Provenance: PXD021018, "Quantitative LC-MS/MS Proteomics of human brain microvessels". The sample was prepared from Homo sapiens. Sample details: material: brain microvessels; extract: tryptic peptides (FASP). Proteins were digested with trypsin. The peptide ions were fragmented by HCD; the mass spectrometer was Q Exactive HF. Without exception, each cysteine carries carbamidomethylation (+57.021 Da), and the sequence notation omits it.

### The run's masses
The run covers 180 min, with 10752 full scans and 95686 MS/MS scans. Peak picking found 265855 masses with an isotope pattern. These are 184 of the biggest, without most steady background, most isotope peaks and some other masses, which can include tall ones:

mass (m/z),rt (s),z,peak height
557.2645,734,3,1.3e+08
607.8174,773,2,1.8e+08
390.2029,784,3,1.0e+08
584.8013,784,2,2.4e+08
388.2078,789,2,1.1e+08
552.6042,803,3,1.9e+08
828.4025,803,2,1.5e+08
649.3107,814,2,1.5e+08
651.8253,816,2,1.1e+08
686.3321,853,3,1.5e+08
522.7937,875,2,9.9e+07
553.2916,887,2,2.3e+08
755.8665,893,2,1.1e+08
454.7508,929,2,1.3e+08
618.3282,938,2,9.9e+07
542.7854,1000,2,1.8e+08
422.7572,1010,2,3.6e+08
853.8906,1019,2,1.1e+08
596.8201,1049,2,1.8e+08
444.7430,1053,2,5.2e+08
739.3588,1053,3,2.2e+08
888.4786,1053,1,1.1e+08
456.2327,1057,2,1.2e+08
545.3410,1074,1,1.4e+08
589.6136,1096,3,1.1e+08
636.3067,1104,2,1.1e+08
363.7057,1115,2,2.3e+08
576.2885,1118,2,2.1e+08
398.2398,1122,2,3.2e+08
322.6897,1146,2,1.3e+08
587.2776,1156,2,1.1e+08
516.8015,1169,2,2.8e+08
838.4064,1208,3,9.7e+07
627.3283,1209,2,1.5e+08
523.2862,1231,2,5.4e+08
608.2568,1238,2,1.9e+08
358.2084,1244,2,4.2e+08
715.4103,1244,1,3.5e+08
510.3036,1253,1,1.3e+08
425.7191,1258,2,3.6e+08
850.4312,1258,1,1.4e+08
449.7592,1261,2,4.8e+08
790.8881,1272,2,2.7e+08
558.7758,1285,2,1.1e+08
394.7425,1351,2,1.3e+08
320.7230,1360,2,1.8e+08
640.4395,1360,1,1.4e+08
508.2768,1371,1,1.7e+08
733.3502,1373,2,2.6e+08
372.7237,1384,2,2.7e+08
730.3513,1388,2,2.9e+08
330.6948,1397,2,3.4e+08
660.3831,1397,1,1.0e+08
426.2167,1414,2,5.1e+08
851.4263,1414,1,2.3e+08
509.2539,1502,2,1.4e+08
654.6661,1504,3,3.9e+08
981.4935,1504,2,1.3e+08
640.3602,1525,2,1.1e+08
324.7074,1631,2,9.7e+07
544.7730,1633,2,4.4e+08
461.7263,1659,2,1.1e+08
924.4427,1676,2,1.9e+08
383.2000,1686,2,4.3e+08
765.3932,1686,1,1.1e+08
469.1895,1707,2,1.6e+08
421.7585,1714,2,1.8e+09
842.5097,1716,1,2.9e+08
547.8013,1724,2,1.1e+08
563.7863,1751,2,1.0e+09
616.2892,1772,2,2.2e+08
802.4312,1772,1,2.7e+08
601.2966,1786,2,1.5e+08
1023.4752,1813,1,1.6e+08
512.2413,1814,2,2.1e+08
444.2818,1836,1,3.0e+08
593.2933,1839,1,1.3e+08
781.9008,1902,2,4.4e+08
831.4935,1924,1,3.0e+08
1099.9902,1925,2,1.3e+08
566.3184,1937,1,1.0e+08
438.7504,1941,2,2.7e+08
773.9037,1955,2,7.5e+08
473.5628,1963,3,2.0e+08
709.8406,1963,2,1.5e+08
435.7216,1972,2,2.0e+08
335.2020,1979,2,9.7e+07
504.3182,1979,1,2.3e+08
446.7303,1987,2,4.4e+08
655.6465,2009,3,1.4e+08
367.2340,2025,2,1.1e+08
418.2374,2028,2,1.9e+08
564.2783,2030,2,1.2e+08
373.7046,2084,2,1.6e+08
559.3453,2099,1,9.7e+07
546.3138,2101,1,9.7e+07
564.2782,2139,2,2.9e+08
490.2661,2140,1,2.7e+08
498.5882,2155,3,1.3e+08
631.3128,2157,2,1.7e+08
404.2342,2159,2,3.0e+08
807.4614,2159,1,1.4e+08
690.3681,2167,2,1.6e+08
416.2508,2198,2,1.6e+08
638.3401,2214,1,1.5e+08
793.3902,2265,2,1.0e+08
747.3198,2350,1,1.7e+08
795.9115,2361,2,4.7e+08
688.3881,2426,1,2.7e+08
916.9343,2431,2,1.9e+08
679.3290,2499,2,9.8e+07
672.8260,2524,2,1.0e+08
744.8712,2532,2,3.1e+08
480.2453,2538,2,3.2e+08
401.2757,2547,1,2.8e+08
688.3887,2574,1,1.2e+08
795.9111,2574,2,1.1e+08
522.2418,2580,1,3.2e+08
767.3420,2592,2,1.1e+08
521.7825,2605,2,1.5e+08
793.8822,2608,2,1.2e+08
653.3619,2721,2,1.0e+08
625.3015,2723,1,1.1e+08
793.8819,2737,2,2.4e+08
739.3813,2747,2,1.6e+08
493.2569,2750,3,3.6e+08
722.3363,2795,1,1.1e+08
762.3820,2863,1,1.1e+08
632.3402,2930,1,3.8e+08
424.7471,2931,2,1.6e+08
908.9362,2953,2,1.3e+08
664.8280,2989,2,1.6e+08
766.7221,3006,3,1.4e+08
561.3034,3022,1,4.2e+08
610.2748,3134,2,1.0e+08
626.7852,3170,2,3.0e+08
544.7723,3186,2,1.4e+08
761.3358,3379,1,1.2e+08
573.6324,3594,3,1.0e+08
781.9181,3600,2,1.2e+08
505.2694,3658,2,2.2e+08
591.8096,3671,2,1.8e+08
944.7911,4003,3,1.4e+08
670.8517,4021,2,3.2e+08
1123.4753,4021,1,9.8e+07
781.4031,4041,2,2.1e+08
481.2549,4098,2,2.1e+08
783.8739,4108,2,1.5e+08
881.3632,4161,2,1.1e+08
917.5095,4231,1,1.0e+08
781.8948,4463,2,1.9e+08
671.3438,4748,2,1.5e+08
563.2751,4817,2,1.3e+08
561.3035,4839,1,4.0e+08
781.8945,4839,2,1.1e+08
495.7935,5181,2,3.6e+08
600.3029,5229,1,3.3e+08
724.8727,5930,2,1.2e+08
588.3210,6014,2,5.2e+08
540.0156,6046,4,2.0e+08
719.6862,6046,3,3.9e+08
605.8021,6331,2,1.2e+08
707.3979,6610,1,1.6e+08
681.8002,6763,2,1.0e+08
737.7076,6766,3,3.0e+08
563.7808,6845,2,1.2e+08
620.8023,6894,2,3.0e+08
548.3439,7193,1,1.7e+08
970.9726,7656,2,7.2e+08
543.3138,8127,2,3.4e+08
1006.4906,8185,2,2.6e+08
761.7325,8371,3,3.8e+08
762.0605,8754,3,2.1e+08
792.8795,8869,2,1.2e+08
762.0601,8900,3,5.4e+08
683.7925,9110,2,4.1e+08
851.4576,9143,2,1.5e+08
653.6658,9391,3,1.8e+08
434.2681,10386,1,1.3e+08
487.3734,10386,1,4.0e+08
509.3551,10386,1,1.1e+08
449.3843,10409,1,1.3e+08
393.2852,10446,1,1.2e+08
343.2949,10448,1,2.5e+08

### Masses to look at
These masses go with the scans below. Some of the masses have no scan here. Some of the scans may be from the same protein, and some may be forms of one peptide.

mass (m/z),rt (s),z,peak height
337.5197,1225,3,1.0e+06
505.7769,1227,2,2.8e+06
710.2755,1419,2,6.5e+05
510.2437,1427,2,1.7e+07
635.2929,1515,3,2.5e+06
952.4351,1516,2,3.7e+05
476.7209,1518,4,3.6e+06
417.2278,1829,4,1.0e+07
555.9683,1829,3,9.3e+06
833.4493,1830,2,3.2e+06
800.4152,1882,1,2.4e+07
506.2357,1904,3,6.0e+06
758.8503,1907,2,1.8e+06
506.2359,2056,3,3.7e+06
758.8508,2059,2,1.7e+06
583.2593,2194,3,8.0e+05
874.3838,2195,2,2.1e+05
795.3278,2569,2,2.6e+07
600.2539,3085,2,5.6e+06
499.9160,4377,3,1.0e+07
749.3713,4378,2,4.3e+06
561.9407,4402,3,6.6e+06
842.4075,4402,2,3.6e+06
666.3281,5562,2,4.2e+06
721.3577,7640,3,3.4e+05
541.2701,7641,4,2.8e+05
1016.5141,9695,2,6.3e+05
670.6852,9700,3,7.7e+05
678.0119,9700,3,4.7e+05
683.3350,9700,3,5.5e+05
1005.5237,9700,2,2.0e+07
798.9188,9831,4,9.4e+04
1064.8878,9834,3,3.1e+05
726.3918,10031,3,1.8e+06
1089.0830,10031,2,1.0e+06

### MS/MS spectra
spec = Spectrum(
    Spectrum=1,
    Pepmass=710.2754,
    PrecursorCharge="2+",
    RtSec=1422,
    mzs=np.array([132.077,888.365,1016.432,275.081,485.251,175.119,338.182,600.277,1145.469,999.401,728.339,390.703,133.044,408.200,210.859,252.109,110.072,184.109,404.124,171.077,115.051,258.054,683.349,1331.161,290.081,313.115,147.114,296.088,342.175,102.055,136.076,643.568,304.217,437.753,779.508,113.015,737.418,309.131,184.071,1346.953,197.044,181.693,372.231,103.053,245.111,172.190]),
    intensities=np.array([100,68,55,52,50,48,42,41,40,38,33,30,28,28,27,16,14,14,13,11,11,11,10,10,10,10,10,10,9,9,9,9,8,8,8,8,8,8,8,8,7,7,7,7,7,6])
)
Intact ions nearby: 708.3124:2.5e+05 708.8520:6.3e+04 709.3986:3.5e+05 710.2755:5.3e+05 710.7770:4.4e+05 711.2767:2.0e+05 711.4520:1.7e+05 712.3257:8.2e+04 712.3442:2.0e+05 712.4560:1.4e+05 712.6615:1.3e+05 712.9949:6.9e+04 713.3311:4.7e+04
Assignment: NCEQCQDFYR
ID confidence: confident
From: Laminin subunit beta-2 (LAMB2, P55268)
Fragment matches: E immonium (102.055); C(cam) immonium (133.044); Y immonium (136.076); y1 (175.119); b2-NH3 (258.054); b2 (275.081); internal CE (290.081); y2 (338.182); b3 (404.124); y3 (485.251); y4 (600.277); y5 (728.339); y6 (888.365); y7-NH3 (999.401); y7 (1016.432); y8 (1145.469)

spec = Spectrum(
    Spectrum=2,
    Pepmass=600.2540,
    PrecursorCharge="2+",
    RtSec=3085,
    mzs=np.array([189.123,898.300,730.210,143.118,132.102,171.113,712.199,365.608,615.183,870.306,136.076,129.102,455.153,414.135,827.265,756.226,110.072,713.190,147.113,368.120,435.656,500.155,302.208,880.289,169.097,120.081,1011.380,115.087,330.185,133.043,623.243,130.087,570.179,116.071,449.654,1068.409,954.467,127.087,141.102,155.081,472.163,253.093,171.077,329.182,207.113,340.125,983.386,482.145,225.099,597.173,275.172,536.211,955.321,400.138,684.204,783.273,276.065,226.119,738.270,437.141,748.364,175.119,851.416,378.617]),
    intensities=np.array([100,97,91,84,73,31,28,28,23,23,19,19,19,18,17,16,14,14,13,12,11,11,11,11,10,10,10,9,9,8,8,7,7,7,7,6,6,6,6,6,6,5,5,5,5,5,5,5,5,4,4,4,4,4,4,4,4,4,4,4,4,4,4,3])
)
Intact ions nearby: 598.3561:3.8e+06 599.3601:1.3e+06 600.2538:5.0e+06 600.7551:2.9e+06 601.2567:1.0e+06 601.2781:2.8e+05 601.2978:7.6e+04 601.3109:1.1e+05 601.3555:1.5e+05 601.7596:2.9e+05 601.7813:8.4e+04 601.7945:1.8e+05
Assignment: CDSHDDPALGL
ID confidence: confident
From: Laminin subunit beta-2 (LAMB2, P55268)
Fragment matches: H immonium (110.072); y1 (132.102); a1 (133.043); internal PA-CO (141.102); internal PA (169.097); y2-H2O (171.113); y2 (189.123); internal SH (225.099); internal HD (253.093); b2 (276.065); y3 (302.208); internal DSH (340.125); b6++ (365.608); internal HDD (368.120); b7++ (414.135); b8++ (449.654); internal DSHD (455.153); a4 (472.163); b4-H2O (482.145); b4 (500.155); b5-H2O (597.173); b5 (615.183); b6-H2O (712.199); b6 (730.210); b7 (827.265); a8 (870.306); b8-H2O (880.289); b8 (898.300); a9 (983.386); b9 (1011.380); b10 (1068.409)

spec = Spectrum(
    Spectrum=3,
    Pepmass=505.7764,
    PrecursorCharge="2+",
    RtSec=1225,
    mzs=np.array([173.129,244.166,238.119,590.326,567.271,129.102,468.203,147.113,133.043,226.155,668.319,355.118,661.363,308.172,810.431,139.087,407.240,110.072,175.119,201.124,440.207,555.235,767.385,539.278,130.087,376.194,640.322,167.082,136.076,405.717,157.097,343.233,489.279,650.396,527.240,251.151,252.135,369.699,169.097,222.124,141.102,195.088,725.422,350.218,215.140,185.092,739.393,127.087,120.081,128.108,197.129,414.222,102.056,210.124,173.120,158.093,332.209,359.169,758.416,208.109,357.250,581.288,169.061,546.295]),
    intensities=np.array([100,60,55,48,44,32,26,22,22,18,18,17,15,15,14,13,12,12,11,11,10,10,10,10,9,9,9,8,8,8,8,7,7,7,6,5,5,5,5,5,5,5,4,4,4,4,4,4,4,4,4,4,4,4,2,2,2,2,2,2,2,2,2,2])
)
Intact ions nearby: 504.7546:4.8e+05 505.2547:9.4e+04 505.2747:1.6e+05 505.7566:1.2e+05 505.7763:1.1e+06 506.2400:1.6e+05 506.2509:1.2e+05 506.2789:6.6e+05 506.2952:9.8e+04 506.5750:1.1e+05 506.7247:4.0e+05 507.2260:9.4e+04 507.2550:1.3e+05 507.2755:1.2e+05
Assignment: SLCGHLVPK
ID confidence: confident
From: Laminin subunit beta-2 (LAMB2, P55268)
Fragment matches: H immonium (110.072); y1-H2O (129.102); y1-NH3 (130.087); C(cam) immonium (133.043); y1 (147.113); a2 (173.129); b2 (201.124); y2-H2O (226.155); y2 (244.166); internal GHL (308.172); y3 (343.233); internal HLV (350.218); internal CGH (355.118); y7++ (405.717); internal GHLV (407.240); internal LCGH (468.203); a5 (527.240); b5 (555.235); a6 (640.322); y6 (650.396); b6 (668.319); a7 (739.393); b7 (767.385); y7 (810.431)

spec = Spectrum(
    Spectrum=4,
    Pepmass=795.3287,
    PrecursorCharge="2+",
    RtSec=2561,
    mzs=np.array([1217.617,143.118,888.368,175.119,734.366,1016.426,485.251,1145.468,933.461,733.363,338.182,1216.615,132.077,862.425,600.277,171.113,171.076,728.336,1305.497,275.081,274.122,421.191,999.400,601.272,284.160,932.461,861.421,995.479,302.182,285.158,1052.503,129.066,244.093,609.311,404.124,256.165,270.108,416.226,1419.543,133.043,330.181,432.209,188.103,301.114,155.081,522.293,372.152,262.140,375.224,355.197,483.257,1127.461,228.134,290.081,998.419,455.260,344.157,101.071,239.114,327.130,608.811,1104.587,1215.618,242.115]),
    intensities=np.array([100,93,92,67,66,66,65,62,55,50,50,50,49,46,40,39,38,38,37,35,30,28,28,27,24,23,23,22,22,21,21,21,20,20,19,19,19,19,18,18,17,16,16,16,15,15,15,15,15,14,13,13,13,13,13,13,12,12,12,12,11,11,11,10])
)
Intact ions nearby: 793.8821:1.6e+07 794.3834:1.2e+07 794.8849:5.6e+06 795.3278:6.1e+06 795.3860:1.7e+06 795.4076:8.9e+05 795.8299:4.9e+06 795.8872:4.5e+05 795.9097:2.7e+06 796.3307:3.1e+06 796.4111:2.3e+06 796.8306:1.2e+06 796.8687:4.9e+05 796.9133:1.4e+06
Relative to scan 1, this peptide measures about 170.11 Da heavier. The peaks in common include scan 1's y1, y2, y3, y4, y5, y6, y7 and y8.
Assignment: GLNCEQCQDFYR
ID confidence: confident
From: Laminin subunit beta-2 (LAMB2, P55268)
Fragment matches: Q immonium (101.071); C(cam) immonium (133.043); a2 (143.118); b2 (171.113); y1 (175.119); b3 (285.158); y2 (338.182); internal NCE (404.124); y3 (485.251); y4 (600.277); y5 (728.336); y6 (888.368); y7-H2O (998.419); y7-NH3 (999.400); y7 (1016.426); y8-H2O (1127.461); y8 (1145.468); y9 (1305.497); y10 (1419.543)

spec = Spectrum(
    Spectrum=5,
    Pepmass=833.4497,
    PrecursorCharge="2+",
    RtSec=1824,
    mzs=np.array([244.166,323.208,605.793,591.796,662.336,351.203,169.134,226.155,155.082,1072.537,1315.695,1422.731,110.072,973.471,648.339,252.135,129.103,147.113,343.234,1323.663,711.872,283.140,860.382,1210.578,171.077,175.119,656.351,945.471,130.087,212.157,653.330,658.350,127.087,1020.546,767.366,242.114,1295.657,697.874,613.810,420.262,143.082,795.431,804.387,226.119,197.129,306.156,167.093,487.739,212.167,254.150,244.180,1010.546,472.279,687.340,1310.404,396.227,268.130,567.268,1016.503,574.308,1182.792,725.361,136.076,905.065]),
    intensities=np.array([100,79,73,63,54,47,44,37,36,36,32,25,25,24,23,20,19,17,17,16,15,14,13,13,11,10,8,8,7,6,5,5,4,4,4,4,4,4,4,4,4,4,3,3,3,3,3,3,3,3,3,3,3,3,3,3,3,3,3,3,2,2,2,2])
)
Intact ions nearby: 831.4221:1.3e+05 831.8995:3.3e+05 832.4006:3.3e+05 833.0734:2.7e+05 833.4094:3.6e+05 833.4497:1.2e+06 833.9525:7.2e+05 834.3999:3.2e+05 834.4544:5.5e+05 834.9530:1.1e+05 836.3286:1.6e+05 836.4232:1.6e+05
Against scan 3, this peptide measures about 655.35 Da heavier. Recurring here: that scan's y1, y2 and y3. Shifted by that mass: scan 3's b5 to 1210.578 (b12 here), b6 to 1323.663 (b13 here), b7 to 1422.731 (b14 here).
Assignment: PGPVPAHSLCGHLVPK
ID confidence: confident
From: Laminin subunit beta-2 (LAMB2, P55268)
Fragment matches: H immonium (110.072); a2 (127.087); y1-H2O (129.103); y1-NH3 (130.087); y1 (147.113); b2 (155.082); internal PV-CO (169.134); internal PV (197.129); y2-H2O (226.155); y2 (244.166); b3 (252.135); internal GPV (254.150); internal PAH (306.156); a4 (323.208); y3 (343.234); b4 (351.203); y10++ (574.308); b12++ (605.793); b13-H2O++ (653.330); b7 (656.351); y12++ (658.350); b13++ (662.336); b14++ (711.872); y9 (1010.546); b10 (1016.503); b12 (1210.578); y12 (1315.695); b13 (1323.663); b14 (1422.731)

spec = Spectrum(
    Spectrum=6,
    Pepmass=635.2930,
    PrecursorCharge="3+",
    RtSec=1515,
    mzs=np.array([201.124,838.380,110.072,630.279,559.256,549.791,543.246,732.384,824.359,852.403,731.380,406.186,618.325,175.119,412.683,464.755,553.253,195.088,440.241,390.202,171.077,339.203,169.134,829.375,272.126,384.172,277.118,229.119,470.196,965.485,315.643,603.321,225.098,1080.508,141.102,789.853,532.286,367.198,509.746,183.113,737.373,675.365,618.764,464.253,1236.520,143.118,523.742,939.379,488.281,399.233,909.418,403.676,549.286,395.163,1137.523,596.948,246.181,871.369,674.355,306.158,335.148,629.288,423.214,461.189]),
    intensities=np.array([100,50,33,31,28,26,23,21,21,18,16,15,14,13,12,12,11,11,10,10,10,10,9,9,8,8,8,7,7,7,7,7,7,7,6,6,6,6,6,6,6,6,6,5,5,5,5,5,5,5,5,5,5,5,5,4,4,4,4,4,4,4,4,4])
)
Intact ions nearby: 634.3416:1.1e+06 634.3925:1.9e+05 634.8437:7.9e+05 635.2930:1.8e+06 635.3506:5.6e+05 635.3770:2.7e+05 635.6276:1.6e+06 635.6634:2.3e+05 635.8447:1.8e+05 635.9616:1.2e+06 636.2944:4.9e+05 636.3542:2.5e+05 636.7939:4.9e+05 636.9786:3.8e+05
Assignment: DLPWRPAEDGHSHACR
ID confidence: confident
From: Laminin subunit beta-2 (LAMB2, P55268)
Fragment matches: H immonium (110.072); y1 (175.119); internal GH (195.088); a2 (201.124); internal HS (225.098); b2 (229.119); y4++ (272.126); y5++ (315.643); y2 (335.148); y6++ (384.172); y7-H2O++ (403.676); y3 (406.186); y7++ (412.683); internal PWR (440.241); y8-H2O++ (461.189); y8++ (470.196); y4 (543.246); y14+++ (559.256); y15+++ (596.948); y11++ (618.764); prec-H2O+++ (629.288); y5 (630.279); internal PWRPAE (737.373); y13++ (789.853); y7 (824.359); y14-H2O++ (829.375); y14++ (838.380); y8 (939.379); b8 (965.485); b9 (1080.508); b10 (1137.523); y11 (1236.520)

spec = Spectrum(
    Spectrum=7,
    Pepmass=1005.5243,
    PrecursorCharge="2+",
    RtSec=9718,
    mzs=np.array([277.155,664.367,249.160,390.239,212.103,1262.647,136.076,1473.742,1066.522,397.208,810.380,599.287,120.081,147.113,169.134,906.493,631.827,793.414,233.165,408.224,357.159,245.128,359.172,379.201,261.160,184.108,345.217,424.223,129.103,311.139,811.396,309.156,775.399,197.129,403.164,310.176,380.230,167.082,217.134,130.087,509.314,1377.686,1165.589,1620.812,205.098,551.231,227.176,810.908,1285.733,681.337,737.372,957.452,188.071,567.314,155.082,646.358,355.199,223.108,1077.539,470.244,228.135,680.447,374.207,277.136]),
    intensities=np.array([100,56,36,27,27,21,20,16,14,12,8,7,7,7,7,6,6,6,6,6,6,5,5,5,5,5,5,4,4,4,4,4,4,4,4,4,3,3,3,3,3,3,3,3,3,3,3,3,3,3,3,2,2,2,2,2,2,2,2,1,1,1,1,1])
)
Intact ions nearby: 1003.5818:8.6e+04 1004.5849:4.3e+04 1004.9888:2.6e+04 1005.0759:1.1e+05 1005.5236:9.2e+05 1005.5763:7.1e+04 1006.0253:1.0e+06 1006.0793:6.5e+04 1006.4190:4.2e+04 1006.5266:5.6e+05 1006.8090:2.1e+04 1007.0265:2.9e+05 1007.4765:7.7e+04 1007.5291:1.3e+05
Assignment: YLIFPNPVCLEPGISYK
ID confidence: confident
From: Laminin subunit beta-2 (LAMB2, P55268)
Fragment matches: F immonium (120.081); y1-H2O (129.103); y1-NH3 (130.087); Y immonium (136.076); y1 (147.113); internal PG (155.082); internal PV-CO (169.134); internal PN-CO (184.108); internal PV (197.129); internal PN (212.103); internal FP-CO (217.134); internal LI (227.176); internal IF-CO (233.165); internal FP (245.128); a2 (249.160); internal IF (261.160); b2 (277.155); internal PNP (309.156); y2 (310.176); internal PGIS (355.199); internal PVC (357.159); internal FPN (359.172); y3-H2O (379.201); b3 (390.239); y3 (397.208); internal CLE (403.164); internal PNPV (408.224); internal PVCL (470.244); y5 (567.314); internal PVCLE (599.287); y11++ (631.827); y6-H2O (646.358); y6 (664.367); internal PNPVCL (681.337); y13++ (737.372); y7-H2O (775.399); y7 (793.414); y14++ (810.908); y8 (906.493); y9 (1066.522); y10 (1165.589); y11 (1262.647); y13 (1473.742); y14 (1620.812)

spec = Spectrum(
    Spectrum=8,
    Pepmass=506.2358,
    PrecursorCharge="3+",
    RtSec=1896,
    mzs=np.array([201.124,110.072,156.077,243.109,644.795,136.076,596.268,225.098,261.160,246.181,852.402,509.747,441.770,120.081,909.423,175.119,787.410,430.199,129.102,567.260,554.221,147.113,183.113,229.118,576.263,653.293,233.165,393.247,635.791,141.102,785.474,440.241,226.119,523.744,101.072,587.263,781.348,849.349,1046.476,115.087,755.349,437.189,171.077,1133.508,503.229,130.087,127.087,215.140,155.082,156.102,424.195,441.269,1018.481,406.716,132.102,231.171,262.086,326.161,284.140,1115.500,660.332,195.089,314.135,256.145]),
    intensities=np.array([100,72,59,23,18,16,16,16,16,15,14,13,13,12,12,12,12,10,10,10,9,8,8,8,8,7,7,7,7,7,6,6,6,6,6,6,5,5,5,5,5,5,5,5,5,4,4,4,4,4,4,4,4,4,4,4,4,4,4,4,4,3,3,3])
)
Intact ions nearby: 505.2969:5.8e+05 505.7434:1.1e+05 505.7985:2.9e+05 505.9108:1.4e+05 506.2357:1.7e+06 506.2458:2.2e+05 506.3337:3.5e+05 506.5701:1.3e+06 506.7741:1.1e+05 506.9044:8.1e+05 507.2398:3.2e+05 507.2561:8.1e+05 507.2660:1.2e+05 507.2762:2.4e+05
Compared with scan 6, this peptide measures about 387.17 Da lighter. Shared peaks include that scan's b2. Shifted by that mass, divided by the ion's charge: scan 6's y4 to 156.077 (y1 here), y5 to 243.109 (y2 here), y7 to 437.189 (y4 here), y11 to 849.349 (y8 here), y13++ to 596.268 (y10++ here).
Assignment: DLPWRPAEDGHSH
ID confidence: confident
From: Laminin subunit beta-2 (LAMB2, P55268)
Fragment matches: H immonium (110.072); y1 (156.077); internal GH (195.089); a2 (201.124); y2-H2O (225.098); b2 (229.118); y2 (243.109); internal PW-CO (256.145); internal PW (284.140); y11+++ (430.199); y4 (437.189); internal PWR (440.241); y9++ (503.229); y10-H2O++ (587.263); y10++ (596.268); y11-H2O++ (635.791); y11++ (644.795); y8 (849.349)

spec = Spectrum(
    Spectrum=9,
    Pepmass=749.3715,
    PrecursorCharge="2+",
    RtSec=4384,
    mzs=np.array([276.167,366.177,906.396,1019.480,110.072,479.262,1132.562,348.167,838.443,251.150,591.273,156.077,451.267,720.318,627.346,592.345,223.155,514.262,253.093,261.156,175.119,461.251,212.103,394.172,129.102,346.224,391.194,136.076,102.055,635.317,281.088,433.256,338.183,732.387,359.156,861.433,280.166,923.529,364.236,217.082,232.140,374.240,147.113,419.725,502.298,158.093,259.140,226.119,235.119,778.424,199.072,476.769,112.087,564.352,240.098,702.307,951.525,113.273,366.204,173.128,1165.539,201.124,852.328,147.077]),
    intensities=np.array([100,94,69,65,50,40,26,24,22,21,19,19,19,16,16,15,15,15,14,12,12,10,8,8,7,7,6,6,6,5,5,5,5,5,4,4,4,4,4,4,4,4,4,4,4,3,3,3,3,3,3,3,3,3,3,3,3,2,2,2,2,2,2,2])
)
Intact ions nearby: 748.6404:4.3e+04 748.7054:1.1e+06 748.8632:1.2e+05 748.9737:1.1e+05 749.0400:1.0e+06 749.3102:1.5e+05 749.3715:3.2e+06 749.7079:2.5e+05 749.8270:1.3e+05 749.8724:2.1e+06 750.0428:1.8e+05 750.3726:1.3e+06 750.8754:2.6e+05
Assignment: LDHLIWEAEDTR
ID confidence: confident
From: Laminin subunit beta-2 (LAMB2, P55268)
Fragment matches: E immonium (102.055); H immonium (110.072); R-NH3 immonium (112.087); y1-NH3 (158.093); y1 (175.119); internal DT-H2O (199.072); a2 (201.124); internal DT (217.082); internal HL-CO (223.155); internal HL (251.150); internal DH (253.093); y2-NH3 (259.140); y2 (276.167); a3 (338.183); b3-H2O (348.167); internal HLI (364.236); b3 (366.177); y3 (391.194); a4 (451.267); b4-H2O (461.251); b4 (479.262); a5 (564.352); y5 (591.273); b5 (592.345); y10++ (635.317); y6-H2O (702.307); y6 (720.318); b6 (778.424); y7 (906.396); y8 (1019.480); y9 (1132.562)

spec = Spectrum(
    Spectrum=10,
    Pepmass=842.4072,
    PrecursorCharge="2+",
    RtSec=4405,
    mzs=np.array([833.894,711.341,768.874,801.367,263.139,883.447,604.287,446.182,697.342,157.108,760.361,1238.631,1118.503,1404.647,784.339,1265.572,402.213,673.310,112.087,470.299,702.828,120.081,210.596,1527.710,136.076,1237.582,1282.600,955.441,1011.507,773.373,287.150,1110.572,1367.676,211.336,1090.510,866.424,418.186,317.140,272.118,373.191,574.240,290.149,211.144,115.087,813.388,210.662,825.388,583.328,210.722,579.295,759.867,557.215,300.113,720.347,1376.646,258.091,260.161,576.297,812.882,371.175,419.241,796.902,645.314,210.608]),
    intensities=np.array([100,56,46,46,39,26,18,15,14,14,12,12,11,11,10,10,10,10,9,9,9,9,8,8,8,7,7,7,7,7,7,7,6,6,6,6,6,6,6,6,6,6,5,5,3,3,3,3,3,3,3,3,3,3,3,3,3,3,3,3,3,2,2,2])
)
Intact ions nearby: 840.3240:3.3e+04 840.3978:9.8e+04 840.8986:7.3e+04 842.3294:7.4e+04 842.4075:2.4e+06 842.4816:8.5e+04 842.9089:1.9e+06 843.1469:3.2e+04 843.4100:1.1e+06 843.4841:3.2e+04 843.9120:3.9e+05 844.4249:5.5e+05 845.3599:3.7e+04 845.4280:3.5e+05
Assignment: RCEQVQPGYFRPF
ID confidence: confident
From: Laminin subunit beta-2 (LAMB2, P55268)
Fragment matches: R-NH3 immonium (112.087); F immonium (120.081); Y immonium (136.076); y2 (263.139); b2-NH3 (300.113); b2 (317.140); y3-NH3 (402.213); a3 (418.186); y3 (419.241); b3 (446.182); b4-NH3 (557.215); b4 (574.240); a5 (645.314); b5 (673.310); b11-NH3++ (702.828); b11++ (711.341); b12++ (759.867); a6 (773.373); b6-NH3 (784.339); b6 (801.367); prec-NH3++ (833.894); y7-NH3 (866.424); y7 (883.447); b8 (955.441); y8 (1011.507); a9 (1090.510); y9 (1110.572); b9 (1118.503); a10 (1237.582); y10 (1238.631); b10 (1265.572); y11 (1367.676); b11-NH3 (1404.647); y12 (1527.710)

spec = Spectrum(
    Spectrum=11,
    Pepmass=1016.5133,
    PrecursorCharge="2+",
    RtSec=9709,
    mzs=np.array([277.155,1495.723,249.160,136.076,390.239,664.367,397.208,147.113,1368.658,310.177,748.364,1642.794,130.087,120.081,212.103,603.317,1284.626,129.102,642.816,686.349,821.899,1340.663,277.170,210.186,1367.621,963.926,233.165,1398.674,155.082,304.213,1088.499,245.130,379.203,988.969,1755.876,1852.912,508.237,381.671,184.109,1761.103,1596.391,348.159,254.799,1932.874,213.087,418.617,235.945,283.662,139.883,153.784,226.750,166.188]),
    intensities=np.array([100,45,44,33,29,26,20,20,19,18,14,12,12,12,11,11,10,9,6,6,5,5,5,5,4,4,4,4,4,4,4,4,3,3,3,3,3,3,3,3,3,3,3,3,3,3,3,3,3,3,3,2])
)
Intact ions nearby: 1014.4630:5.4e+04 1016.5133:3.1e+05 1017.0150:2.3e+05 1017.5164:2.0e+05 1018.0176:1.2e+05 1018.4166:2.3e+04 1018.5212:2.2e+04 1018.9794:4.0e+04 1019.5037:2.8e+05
Relative to scan 7, the neutral mass is about 21.98 Da heavier. The peaks in common include that scan's b2, b3, y1, y2, y3 and y6. Moved by the same mass, divided by the ion's charge: scan 7's y9 to 1088.499, y11 to 1284.626, y11++ to 642.816, y13 to 1495.723, y13++ to 748.364.
Assignment: YLIFPNPVCLEPGISYK with a sodium ion in place of a proton (+21.982 Da) (unlocalised)
ID confidence: fairly confident
From: Laminin subunit beta-2 (LAMB2, P55268)
Fragment matches: F immonium (120.081); y1-H2O (129.102); y1-NH3 (130.087); Y immonium (136.076); y1 (147.113); internal PG (155.082); internal PN-CO (184.109); internal PN (212.103); internal FP (245.130); a2 (249.160); b2 (277.155); y2 (310.177); b3 (390.239); y3 (397.208); y11++ (642.816); y6 (664.367); y13++ (748.364); y14++ (821.899); y9 (1088.499); y11 (1284.626); a11 (1340.663); b11 (1368.658); y12 (1398.674); y13 (1495.723); y14 (1642.794); y15 (1755.876)

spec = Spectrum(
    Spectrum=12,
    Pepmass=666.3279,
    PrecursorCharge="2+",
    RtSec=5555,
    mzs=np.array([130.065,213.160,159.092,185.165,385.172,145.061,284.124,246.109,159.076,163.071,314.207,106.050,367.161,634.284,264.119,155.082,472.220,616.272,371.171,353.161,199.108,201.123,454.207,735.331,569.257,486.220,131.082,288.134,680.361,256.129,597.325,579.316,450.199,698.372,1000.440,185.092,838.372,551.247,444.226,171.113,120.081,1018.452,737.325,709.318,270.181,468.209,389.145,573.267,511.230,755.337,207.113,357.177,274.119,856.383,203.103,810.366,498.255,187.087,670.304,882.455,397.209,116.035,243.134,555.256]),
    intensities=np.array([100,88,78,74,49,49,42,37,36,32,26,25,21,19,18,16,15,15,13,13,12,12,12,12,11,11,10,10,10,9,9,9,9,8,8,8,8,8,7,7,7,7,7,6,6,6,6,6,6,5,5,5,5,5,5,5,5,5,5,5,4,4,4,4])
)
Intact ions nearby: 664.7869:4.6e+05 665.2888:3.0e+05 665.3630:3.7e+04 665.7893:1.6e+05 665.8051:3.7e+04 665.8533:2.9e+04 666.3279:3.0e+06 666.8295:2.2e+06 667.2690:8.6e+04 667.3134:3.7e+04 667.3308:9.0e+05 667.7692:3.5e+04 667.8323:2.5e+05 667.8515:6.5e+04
Assignment: LVTPGETPSWTGS
ID confidence: confident
From: Laminin subunit beta-2 (LAMB2, P55268)
Fragment matches: y1 (106.050); internal TG-CO (131.082); y2-H2O (145.061); internal PG (155.082); internal TG (159.076); W immonium (159.092); y2 (163.071); internal TP-CO (171.113); internal PS (185.092); a2 (185.165); internal TP (199.108); internal VT (201.123); b2 (213.160); y3-H2O (246.109); internal TPG (256.129); y3 (264.119); internal SW (274.119); internal PGE (284.124); internal WT (288.134); b3 (314.207); internal PSW-H2O (353.161); internal PSW (371.171); internal TPGE (385.172); y4 (450.199); internal TPSW (472.220); internal PGETPS (569.257); b6-H2O (579.316); b6 (597.325); y6-H2O (616.272); y6 (634.284); b7-H2O (680.361); b7 (698.372); y7 (735.331); b9 (882.455); y10-H2O (1000.440); y10 (1018.452)

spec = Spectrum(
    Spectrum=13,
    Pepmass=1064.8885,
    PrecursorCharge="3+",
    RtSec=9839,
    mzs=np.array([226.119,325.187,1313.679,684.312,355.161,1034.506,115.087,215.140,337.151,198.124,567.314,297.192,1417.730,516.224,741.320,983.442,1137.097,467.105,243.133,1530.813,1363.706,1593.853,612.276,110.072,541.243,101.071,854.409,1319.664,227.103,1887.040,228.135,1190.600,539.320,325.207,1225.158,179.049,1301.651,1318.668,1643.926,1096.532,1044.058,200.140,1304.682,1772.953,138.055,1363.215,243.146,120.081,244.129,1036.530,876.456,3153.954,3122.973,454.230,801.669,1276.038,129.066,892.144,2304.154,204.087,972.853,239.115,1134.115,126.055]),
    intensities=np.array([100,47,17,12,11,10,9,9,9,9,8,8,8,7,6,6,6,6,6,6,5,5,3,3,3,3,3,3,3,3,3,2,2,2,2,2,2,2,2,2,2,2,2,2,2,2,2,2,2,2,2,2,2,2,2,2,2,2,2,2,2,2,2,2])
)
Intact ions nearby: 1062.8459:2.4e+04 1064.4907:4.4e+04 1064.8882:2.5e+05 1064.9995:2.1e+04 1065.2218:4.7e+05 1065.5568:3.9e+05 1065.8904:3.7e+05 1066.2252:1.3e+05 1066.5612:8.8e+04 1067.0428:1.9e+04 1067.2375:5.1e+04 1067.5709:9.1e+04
Assignment: LEPQVPEQWAELELIVQRPGPVPAHSLC
ID confidence: fairly confident
From: Laminin subunit beta-2 (LAMB2, P55268)
Fragment matches: Q immonium (101.071); H immonium (110.072); y1 (179.049); a2 (215.140); b2 (243.133); internal PQV (325.187); internal EPQ-H2O (337.151); internal EPQ (355.161); internal EPQV (454.230); y4 (516.224); a5 (539.320); internal PEQW (541.243); b5 (567.314); internal PEQWA (612.276); y6 (684.312); internal PEQWAE (741.320); y10 (1034.506); y11 (1190.600); y12-NH3 (1301.651); y23-H2O++ (1304.682); y23++ (1313.679); y12 (1318.668); y12 13C (1319.664); y24++ (1363.215); y24++ 13C (1363.706); y13 (1417.730); y14 (1530.813); y15 (1643.926); y16 (1772.953)

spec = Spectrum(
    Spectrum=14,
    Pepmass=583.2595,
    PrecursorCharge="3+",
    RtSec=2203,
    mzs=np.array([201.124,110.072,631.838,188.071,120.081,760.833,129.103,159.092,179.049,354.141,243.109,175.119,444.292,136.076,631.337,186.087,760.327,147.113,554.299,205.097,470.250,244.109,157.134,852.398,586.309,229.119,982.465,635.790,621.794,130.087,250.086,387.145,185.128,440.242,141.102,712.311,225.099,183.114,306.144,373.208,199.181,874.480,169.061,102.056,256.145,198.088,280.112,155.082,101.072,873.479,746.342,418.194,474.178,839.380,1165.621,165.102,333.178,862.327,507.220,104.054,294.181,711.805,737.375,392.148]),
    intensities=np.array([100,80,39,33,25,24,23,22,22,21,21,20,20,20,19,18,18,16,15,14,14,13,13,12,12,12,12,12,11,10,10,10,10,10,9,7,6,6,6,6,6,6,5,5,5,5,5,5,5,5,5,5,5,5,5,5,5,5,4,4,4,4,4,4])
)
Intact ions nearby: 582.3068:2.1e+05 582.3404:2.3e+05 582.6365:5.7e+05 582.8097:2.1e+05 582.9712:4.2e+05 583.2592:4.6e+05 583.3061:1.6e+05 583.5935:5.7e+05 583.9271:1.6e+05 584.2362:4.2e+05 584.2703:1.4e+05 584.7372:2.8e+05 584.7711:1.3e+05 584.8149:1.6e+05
Against scan 6, the neutral mass is about 156.10 Da lighter. Recurring here: that scan's b2. Moved by the same mass, divided by the ion's charge: scan 6's y2 to 179.049 (y1 here), y3 to 250.086 (y2 here), y4 to 387.145 (y3 here), y5 to 474.178 (y4 here), y8++ to 392.148 (y7++ here).
Assignment: DLPWRPAEDGHSHAC
ID confidence: fairly confident
From: Laminin subunit beta-2 (LAMB2, P55268)
Fragment matches: E immonium (102.056); H immonium (110.072); W immonium (159.092); y1 (179.049); a2 (201.124); b2 (229.119); y2 (250.086); y3 (387.145); y7++ (392.148); internal PWR (440.242); y4 (474.178); y13+++ (507.220); y12++ (711.805); y12++ 13C (712.311); internal PWRPAE (737.375); y13++ (760.327); y13++ 13C (760.833)

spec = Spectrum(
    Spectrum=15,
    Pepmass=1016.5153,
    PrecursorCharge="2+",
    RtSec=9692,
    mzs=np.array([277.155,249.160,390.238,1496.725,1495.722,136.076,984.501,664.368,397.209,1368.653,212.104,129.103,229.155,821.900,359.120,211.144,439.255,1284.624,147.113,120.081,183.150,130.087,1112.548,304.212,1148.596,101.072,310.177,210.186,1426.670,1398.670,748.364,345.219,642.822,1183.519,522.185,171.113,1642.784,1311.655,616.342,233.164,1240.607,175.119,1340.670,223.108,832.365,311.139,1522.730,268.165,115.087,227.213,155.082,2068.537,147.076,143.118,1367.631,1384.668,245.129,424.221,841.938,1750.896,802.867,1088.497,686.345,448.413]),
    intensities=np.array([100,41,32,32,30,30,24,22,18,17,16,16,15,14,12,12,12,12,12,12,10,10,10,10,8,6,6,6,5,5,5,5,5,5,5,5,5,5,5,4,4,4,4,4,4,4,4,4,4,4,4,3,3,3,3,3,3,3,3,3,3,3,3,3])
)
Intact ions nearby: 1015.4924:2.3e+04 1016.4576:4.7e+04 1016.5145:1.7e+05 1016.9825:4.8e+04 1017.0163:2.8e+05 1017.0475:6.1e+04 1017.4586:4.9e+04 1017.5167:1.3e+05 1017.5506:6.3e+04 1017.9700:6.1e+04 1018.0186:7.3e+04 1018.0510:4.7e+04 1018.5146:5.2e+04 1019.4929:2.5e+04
Same precursor as scan 11 and at about the same time. Recurring here: that scan's y9, y11, y11++, y12, y13, y13++, y14 and y14++.
Assignment: YLIFPNPVCLEPGISYK, carrying a sodium ion in place of a proton (+21.982 Da) at an undetermined site
ID confidence: fairly confident
From: Laminin subunit beta-2 (LAMB2, P55268)
Fragment matches: F immonium (120.081); y1-H2O (129.103); y1-NH3 (130.087); Y immonium (136.076); internal GI-CO (143.118); y1 (147.113); internal PG (155.082); internal GI (171.113); internal PN (212.104); internal FP (245.129); a2 (249.160); internal PGI (268.165); b2 (277.155); y2 (310.177); b3 (390.238); y3 (397.209); b5-H2O (616.342); y11++ (642.822); y6 (664.368); y13++ (748.364); y14++ (821.900); y9 (1088.497); y11 (1284.624); a11 (1340.670); b11 (1368.653); y12 (1398.670); y13 (1495.722); y13 13C (1496.725); b13 (1522.730); y14 (1642.784)

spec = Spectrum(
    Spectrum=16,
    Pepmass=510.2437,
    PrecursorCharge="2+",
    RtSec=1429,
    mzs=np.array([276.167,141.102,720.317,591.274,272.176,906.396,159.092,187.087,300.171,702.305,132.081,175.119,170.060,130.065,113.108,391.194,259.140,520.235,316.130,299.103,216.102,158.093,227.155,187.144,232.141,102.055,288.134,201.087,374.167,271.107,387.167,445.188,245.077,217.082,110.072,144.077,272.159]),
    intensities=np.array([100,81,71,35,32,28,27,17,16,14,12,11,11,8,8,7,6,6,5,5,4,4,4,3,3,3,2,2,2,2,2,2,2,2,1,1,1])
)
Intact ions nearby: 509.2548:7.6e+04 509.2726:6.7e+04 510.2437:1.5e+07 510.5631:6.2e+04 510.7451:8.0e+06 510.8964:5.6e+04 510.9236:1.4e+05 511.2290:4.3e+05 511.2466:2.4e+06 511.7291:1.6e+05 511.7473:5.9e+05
Compared with scan 9, this peptide measures about 478.26 Da lighter. The peaks in common include scan 9's y1, y2, y3, y5, y6 and y7. Moved by the same mass: scan 9's b6 to 300.171 (b2 here).
Assignment: IWEAEDTR
ID confidence: confident
From: Laminin subunit beta-2 (LAMB2, P55268)
Fragment matches: E immonium (102.055); y1-NH3 (158.093); W immonium (159.092); y1 (175.119); internal EA (201.087); internal DT (217.082); internal ED (245.077); y2-NH3 (259.140); a2 (272.176); y2 (276.167); internal WE-CO (288.134); b2 (300.171); internal WE (316.130); y3-NH3 (374.167); internal WEA (387.167); y3 (391.194); y7-NH3++ (445.188); y4 (520.235); y5 (591.274); y6-H2O (702.305); y6 (720.317); y7 (906.396)

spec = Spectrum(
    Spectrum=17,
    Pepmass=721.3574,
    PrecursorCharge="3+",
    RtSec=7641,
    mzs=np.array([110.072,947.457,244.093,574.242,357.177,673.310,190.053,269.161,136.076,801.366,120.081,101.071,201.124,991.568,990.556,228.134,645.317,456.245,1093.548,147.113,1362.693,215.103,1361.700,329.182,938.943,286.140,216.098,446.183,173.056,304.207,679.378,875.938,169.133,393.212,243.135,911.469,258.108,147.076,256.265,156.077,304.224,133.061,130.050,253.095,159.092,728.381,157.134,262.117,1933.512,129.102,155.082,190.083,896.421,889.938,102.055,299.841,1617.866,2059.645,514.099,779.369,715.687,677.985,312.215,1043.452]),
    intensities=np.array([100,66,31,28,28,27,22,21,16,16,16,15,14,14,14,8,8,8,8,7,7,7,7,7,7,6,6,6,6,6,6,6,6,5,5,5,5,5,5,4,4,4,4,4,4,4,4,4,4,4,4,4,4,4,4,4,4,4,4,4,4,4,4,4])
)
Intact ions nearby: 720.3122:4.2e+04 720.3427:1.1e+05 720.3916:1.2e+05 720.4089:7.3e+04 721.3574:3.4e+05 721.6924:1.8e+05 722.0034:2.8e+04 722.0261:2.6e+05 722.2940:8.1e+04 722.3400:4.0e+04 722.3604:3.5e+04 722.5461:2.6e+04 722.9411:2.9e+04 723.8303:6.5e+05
Against scan 10, this peptide measures about 478.25 Da heavier. Shared peaks include scan 10's b3, b4, b5 and b6. Shifted by that mass: scan 10's y7 to 1361.700 (y11 here).
Assignment: RCEQVQPGYFRPFLDHL
ID confidence: fairly confident
From: Laminin subunit beta-2 (LAMB2, P55268)
Fragment matches: Q immonium (101.071); E immonium (102.055); H immonium (110.072); F immonium (120.081); Y immonium (136.076); internal PG (155.082); internal QV (228.134); internal DH (253.095); internal EQ (258.108); y2 (269.161); internal EQV (357.177); b3 (446.183); b4 (574.242); a5 (645.317); b5 (673.310); prec-NH3+++ (715.687); b6 (801.366); b14++ (889.938); b15-NH3++ (938.943); b15++ (947.457); y11 (1361.700); y11 13C (1362.693)

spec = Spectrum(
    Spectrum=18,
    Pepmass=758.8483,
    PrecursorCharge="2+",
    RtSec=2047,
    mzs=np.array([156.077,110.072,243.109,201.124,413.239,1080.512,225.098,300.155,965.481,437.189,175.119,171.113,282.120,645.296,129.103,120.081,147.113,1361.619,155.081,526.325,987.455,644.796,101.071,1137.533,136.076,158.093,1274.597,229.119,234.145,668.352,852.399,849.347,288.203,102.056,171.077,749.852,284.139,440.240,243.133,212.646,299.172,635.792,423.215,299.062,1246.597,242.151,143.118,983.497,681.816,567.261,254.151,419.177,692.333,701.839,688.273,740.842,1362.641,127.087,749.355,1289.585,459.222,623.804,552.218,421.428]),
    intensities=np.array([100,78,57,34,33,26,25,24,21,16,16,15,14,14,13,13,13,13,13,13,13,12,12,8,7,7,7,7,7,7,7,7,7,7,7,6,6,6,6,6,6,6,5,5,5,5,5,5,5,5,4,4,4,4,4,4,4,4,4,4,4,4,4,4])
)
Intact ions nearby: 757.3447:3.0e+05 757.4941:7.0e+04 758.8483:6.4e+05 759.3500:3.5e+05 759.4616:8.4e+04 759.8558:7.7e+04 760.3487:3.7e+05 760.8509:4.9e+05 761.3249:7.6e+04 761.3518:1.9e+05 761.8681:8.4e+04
Same neutral mass as scan 8, in a different charge state, but 3 min later. Recurring here: that scan's b2, y1, y2, y4, y8 and y11++.
Assignment: DLPWRPAEDGHSH
ID confidence: confident
From: Laminin subunit beta-2 (LAMB2, P55268)
Fragment matches: E immonium (102.056); H immonium (110.072); y1 (156.077); a2 (201.124); y2-H2O (225.098); b2 (229.119); y2 (243.109); internal GHS (282.120); internal PW (284.139); y4-H2O (419.177); y4 (437.189); internal PWR (440.240); y5 (552.218); y11-H2O++ (635.792); y11++ (644.796); y11++ 13C (645.296); b5 (668.352); y12-H2O++ (692.333); prec-H2O++ (749.852); y8 (849.347); b8 (965.481); b9 (1080.512); b10 (1137.533); a11 (1246.597); b11 (1274.597); b12 (1361.619)

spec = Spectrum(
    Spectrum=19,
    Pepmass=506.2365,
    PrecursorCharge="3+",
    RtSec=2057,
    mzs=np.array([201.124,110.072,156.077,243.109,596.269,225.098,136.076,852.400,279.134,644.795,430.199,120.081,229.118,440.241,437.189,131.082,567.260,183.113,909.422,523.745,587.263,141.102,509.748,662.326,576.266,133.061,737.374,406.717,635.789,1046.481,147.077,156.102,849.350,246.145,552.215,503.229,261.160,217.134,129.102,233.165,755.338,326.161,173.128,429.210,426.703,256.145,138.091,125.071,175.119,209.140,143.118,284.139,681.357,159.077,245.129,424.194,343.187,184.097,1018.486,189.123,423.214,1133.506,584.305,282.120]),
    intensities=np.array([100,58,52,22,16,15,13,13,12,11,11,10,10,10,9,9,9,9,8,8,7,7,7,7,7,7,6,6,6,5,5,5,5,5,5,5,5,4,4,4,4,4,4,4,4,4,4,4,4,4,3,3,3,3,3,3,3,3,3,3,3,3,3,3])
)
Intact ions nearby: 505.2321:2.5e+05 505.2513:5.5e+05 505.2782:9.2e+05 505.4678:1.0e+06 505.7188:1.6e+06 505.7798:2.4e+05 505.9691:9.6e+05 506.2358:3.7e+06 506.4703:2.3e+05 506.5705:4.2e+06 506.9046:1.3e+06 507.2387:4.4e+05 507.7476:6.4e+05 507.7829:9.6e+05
The same precursor as scan 8, but 3 min later. Shared peaks include scan 8's y1, y2, y4, y8, y9++, y10++, y11++ and y11+++.
Assignment: DLPWRPAEDGHSH
ID confidence: confident
From: Laminin subunit beta-2 (LAMB2, P55268)
Fragment matches: H immonium (110.072); y1 (156.077); a2 (201.124); y2-H2O (225.098); b2 (229.118); y2 (243.109); internal PW-CO (256.145); internal GHS (282.120); internal PW (284.139); internal WR (343.187); y11+++ (430.199); y4 (437.189); internal PWR (440.241); y9++ (503.229); y5 (552.215); y10-H2O++ (587.263); y10++ (596.269); y11-H2O++ (635.789); y11++ (644.795); internal PWRPAE (737.374); y8 (849.350)

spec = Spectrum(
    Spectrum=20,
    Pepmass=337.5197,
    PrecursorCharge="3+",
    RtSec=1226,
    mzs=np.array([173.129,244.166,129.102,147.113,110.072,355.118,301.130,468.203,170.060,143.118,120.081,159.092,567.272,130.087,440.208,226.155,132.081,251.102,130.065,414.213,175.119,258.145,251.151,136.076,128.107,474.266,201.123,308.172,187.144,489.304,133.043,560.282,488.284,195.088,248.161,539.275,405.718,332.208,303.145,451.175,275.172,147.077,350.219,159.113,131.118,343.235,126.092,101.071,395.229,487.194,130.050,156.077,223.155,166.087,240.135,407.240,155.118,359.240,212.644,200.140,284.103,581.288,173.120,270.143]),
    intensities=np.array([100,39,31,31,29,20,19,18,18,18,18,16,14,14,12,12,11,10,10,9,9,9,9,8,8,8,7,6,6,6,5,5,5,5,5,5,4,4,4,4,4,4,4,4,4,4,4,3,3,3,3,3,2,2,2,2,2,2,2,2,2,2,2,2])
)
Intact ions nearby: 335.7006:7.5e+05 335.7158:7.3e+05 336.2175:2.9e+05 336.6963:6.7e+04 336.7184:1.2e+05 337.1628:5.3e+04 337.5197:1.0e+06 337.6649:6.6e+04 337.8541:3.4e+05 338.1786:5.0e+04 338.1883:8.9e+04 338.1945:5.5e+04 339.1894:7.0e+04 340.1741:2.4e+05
The same neutral mass as scan 3, at another charge and at about the same time. The peaks in common include scan 3's b2, y1, y2, y3 and y7++.
Assignment: SLCGHLVPK
ID confidence: fairly confident
From: Laminin subunit beta-2 (LAMB2, P55268)
Fragment matches: H immonium (110.072); y1-H2O (129.102); y1-NH3 (130.087); C(cam) immonium (133.043); y1 (147.113); a2 (173.129); b2 (201.123); y2-H2O (226.155); y2 (244.166); internal GHL (308.172); y3 (343.235); internal HLV (350.219); internal CGH (355.118); y7++ (405.718); internal GHLV (407.240); internal LCGH (468.203)

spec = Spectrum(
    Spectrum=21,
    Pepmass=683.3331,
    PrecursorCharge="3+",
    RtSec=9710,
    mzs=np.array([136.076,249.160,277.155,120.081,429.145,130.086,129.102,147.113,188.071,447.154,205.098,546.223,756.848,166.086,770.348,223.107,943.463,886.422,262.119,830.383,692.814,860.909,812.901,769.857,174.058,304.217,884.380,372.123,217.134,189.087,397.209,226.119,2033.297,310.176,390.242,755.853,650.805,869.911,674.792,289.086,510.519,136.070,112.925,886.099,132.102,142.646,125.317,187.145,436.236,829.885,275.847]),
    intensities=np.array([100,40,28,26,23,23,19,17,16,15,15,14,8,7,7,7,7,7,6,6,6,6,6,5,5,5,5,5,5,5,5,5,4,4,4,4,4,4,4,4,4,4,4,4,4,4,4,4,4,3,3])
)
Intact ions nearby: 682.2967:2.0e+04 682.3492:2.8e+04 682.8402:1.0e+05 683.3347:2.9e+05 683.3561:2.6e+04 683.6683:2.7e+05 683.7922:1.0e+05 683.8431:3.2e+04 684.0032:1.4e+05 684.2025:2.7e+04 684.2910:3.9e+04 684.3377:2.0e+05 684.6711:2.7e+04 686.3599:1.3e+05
Assignment: YLIFPNPVCLEPGISYK with a calcium ion in place of two protons (+37.947 Da); the site is not settled
ID confidence: tentative
From: Laminin subunit beta-2 (LAMB2, P55268), if the peptide is right
Fragment matches: F immonium (120.081); y1-H2O (129.102); y1-NH3 (130.086); Y immonium (136.076); y1 (147.113); a2 (249.160); b2 (277.155); y2 (310.176); b3 (390.242); y3 (397.209); y11++ (650.805); y14++ (829.885); y14++ 13C (830.383); y15++ (886.422)

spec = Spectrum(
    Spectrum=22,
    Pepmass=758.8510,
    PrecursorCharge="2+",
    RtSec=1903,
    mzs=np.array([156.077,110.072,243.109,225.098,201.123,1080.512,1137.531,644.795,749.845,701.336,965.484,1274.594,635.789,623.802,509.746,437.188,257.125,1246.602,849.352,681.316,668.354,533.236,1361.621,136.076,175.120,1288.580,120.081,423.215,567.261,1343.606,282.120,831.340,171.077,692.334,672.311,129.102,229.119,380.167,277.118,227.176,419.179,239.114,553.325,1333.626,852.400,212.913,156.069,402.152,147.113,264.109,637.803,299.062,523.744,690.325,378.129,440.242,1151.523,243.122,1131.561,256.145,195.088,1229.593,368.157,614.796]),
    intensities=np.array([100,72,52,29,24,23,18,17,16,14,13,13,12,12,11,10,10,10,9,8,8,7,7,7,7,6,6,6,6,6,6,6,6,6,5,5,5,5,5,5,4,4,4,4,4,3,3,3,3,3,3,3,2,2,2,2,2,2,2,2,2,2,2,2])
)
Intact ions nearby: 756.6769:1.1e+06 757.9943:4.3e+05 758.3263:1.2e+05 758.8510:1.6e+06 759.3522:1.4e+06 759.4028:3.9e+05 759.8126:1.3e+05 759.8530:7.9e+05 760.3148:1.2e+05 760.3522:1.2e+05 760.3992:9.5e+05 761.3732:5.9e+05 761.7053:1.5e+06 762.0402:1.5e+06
Same neutral mass as scan 19, in a different charge state, but 3 min earlier. The peaks in common include scan 19's b2, y1, y2, y4, y8 and y11++.
Assignment: DLPWRPAEDGHSH
ID confidence: confident
From: Laminin subunit beta-2 (LAMB2, P55268)
Fragment matches: H immonium (110.072); y1 (156.077); internal GH (195.088); a2 (201.123); y2-H2O (225.098); b2 (229.119); y2 (243.109); internal GHS-H2O (264.109); internal GHS (282.120); y3 (380.167); y4-H2O (419.179); y4 (437.188); internal PWR (440.242); internal LPWR (553.325); y11-H2O++ (635.789); b11++ (637.803); y11++ (644.795); b5 (668.354); b12-H2O++ (672.311); b12++ (681.316); y12-H2O++ (692.334); y12++ (701.336); prec-H2O++ (749.845); y8-H2O (831.340); y8 (849.352); b8 (965.484); b9 (1080.512); b10 (1137.531); a11 (1246.602); b11 (1274.594); y11 (1288.580); a12 (1333.626); b12-H2O (1343.606); b12 (1361.621)

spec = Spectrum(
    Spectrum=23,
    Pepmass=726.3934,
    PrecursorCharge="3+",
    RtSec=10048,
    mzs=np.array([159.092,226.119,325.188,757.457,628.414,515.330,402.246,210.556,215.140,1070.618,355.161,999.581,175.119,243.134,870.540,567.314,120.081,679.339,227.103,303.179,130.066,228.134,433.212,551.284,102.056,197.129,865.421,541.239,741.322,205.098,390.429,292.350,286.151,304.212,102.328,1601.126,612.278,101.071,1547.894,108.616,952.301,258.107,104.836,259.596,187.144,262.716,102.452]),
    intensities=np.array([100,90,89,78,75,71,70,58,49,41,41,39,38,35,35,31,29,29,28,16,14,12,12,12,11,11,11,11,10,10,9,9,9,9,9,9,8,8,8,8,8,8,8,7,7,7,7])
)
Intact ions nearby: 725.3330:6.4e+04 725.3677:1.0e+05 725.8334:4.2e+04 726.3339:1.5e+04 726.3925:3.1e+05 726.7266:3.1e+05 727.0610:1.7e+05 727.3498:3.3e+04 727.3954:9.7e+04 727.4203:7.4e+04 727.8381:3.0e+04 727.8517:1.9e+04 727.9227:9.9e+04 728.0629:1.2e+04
Compared with scan 13, the neutral mass is about 1015.49 Da lighter. The peaks in common include that scan's b2 and b5. Shifted by that mass: scan 13's y11 to 175.119 (y1 here), y12 to 303.179 (y2 here), y13 to 402.246 (y3 here), y14 to 515.330 (y4 here), y16 to 757.457 (y6 here).
Assignment: LEPQVPEQWAELELIVQR
ID confidence: confident
From: Laminin subunit beta-2 (LAMB2, P55268)
Fragment matches: Q immonium (101.071); E immonium (102.056); W immonium (159.092); y1 (175.119); internal VP (197.129); a2 (215.140); internal PQ (226.119); internal EP (227.103); internal QV (228.134); b2 (243.134); internal EQ (258.107); y2-NH3 (286.151); y2 (303.179); internal PQV (325.188); internal EPQ (355.161); y3 (402.246); y4 (515.330); internal PEQW (541.239); internal PQVPE (551.284); b5 (567.314); internal PEQWA (612.278); y5 (628.414); internal PQVPEQ (679.339); internal PEQWAE (741.322); y6 (757.457); y7 (870.540); y8 (999.581); y9 (1070.618)

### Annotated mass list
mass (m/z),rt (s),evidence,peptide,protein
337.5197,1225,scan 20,SLCGHLVPK,LAMB2
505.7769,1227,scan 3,SLCGHLVPK,LAMB2
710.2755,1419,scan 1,NCEQCQDFYR,LAMB2
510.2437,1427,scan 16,IWEAEDTR,LAMB2
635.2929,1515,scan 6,DLPWRPAEDGHSHACR,LAMB2
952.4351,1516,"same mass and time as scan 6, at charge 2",DLPWRPAEDGHSHACR,LAMB2
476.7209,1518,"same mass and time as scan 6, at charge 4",DLPWRPAEDGHSHACR,LAMB2
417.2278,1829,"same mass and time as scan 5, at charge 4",PGPVPAHSLCGHLVPK,LAMB2
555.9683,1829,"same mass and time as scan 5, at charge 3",PGPVPAHSLCGHLVPK,LAMB2
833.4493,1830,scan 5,PGPVPAHSLCGHLVPK,LAMB2
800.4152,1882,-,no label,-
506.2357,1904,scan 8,DLPWRPAEDGHSH,LAMB2
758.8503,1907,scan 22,DLPWRPAEDGHSH,LAMB2
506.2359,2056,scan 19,DLPWRPAEDGHSH,LAMB2
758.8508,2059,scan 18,DLPWRPAEDGHSH,LAMB2
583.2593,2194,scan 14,DLPWRPAEDGHSHAC,LAMB2
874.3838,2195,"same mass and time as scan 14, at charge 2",DLPWRPAEDGHSHAC,LAMB2
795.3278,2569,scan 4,GLNCEQCQDFYR,LAMB2
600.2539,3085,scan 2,CDSHDDPALGL,LAMB2
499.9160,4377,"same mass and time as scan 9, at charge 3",LDHLIWEAEDTR,LAMB2
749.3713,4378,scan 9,LDHLIWEAEDTR,LAMB2
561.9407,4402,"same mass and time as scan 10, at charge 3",RCEQVQPGYFRPF,LAMB2
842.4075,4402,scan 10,RCEQVQPGYFRPF,LAMB2
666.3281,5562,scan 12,LVTPGETPSWTGS,LAMB2
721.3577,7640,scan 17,RCEQVQPGYFRPFLDHL,LAMB2
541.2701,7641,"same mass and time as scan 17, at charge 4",RCEQVQPGYFRPFLDHL,LAMB2
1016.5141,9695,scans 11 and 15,"YLIFPNPVCLEPGISYK plus a sodium ion in place of a proton (+21.982 Da), site not determined",LAMB2
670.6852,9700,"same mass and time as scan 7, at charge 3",YLIFPNPVCLEPGISYK,LAMB2
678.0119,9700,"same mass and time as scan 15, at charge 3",YLIFPNPVCLEPGISYK + a sodium ion in place of a proton (+21.982 Da) (site open),LAMB2
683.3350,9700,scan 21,"YLIFPNPVCLEPGISYK plus a calcium ion in place of two protons (+37.947 Da), site not determined (only a guess)","LAMB2, if the peptide is right"
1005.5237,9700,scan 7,YLIFPNPVCLEPGISYK,LAMB2
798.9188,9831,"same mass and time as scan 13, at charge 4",LEPQVPEQWAELELIVQRPGPVPAHSLC,LAMB2
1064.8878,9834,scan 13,LEPQVPEQWAELELIVQRPGPVPAHSLC,LAMB2
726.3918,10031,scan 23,LEPQVPEQWAELELIVQR,LAMB2
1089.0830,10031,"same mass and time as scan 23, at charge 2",LEPQVPEQWAELELIVQR,LAMB2

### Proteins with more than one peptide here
- Scans 1, 2, 3, 4, 5, 6, 7, 8, 9, 10, 11, 12, 13, 14, 15, 16, 17, 18, 19, 20, 22 and 23: 16 peptides of Laminin subunit beta-2 (LAMB2, P55268). These scans cover residues 318-345, 423-433, 551-575, 585-597, 627-660 and 674-690 of its 1798 residues. Scan 21 may belong here too.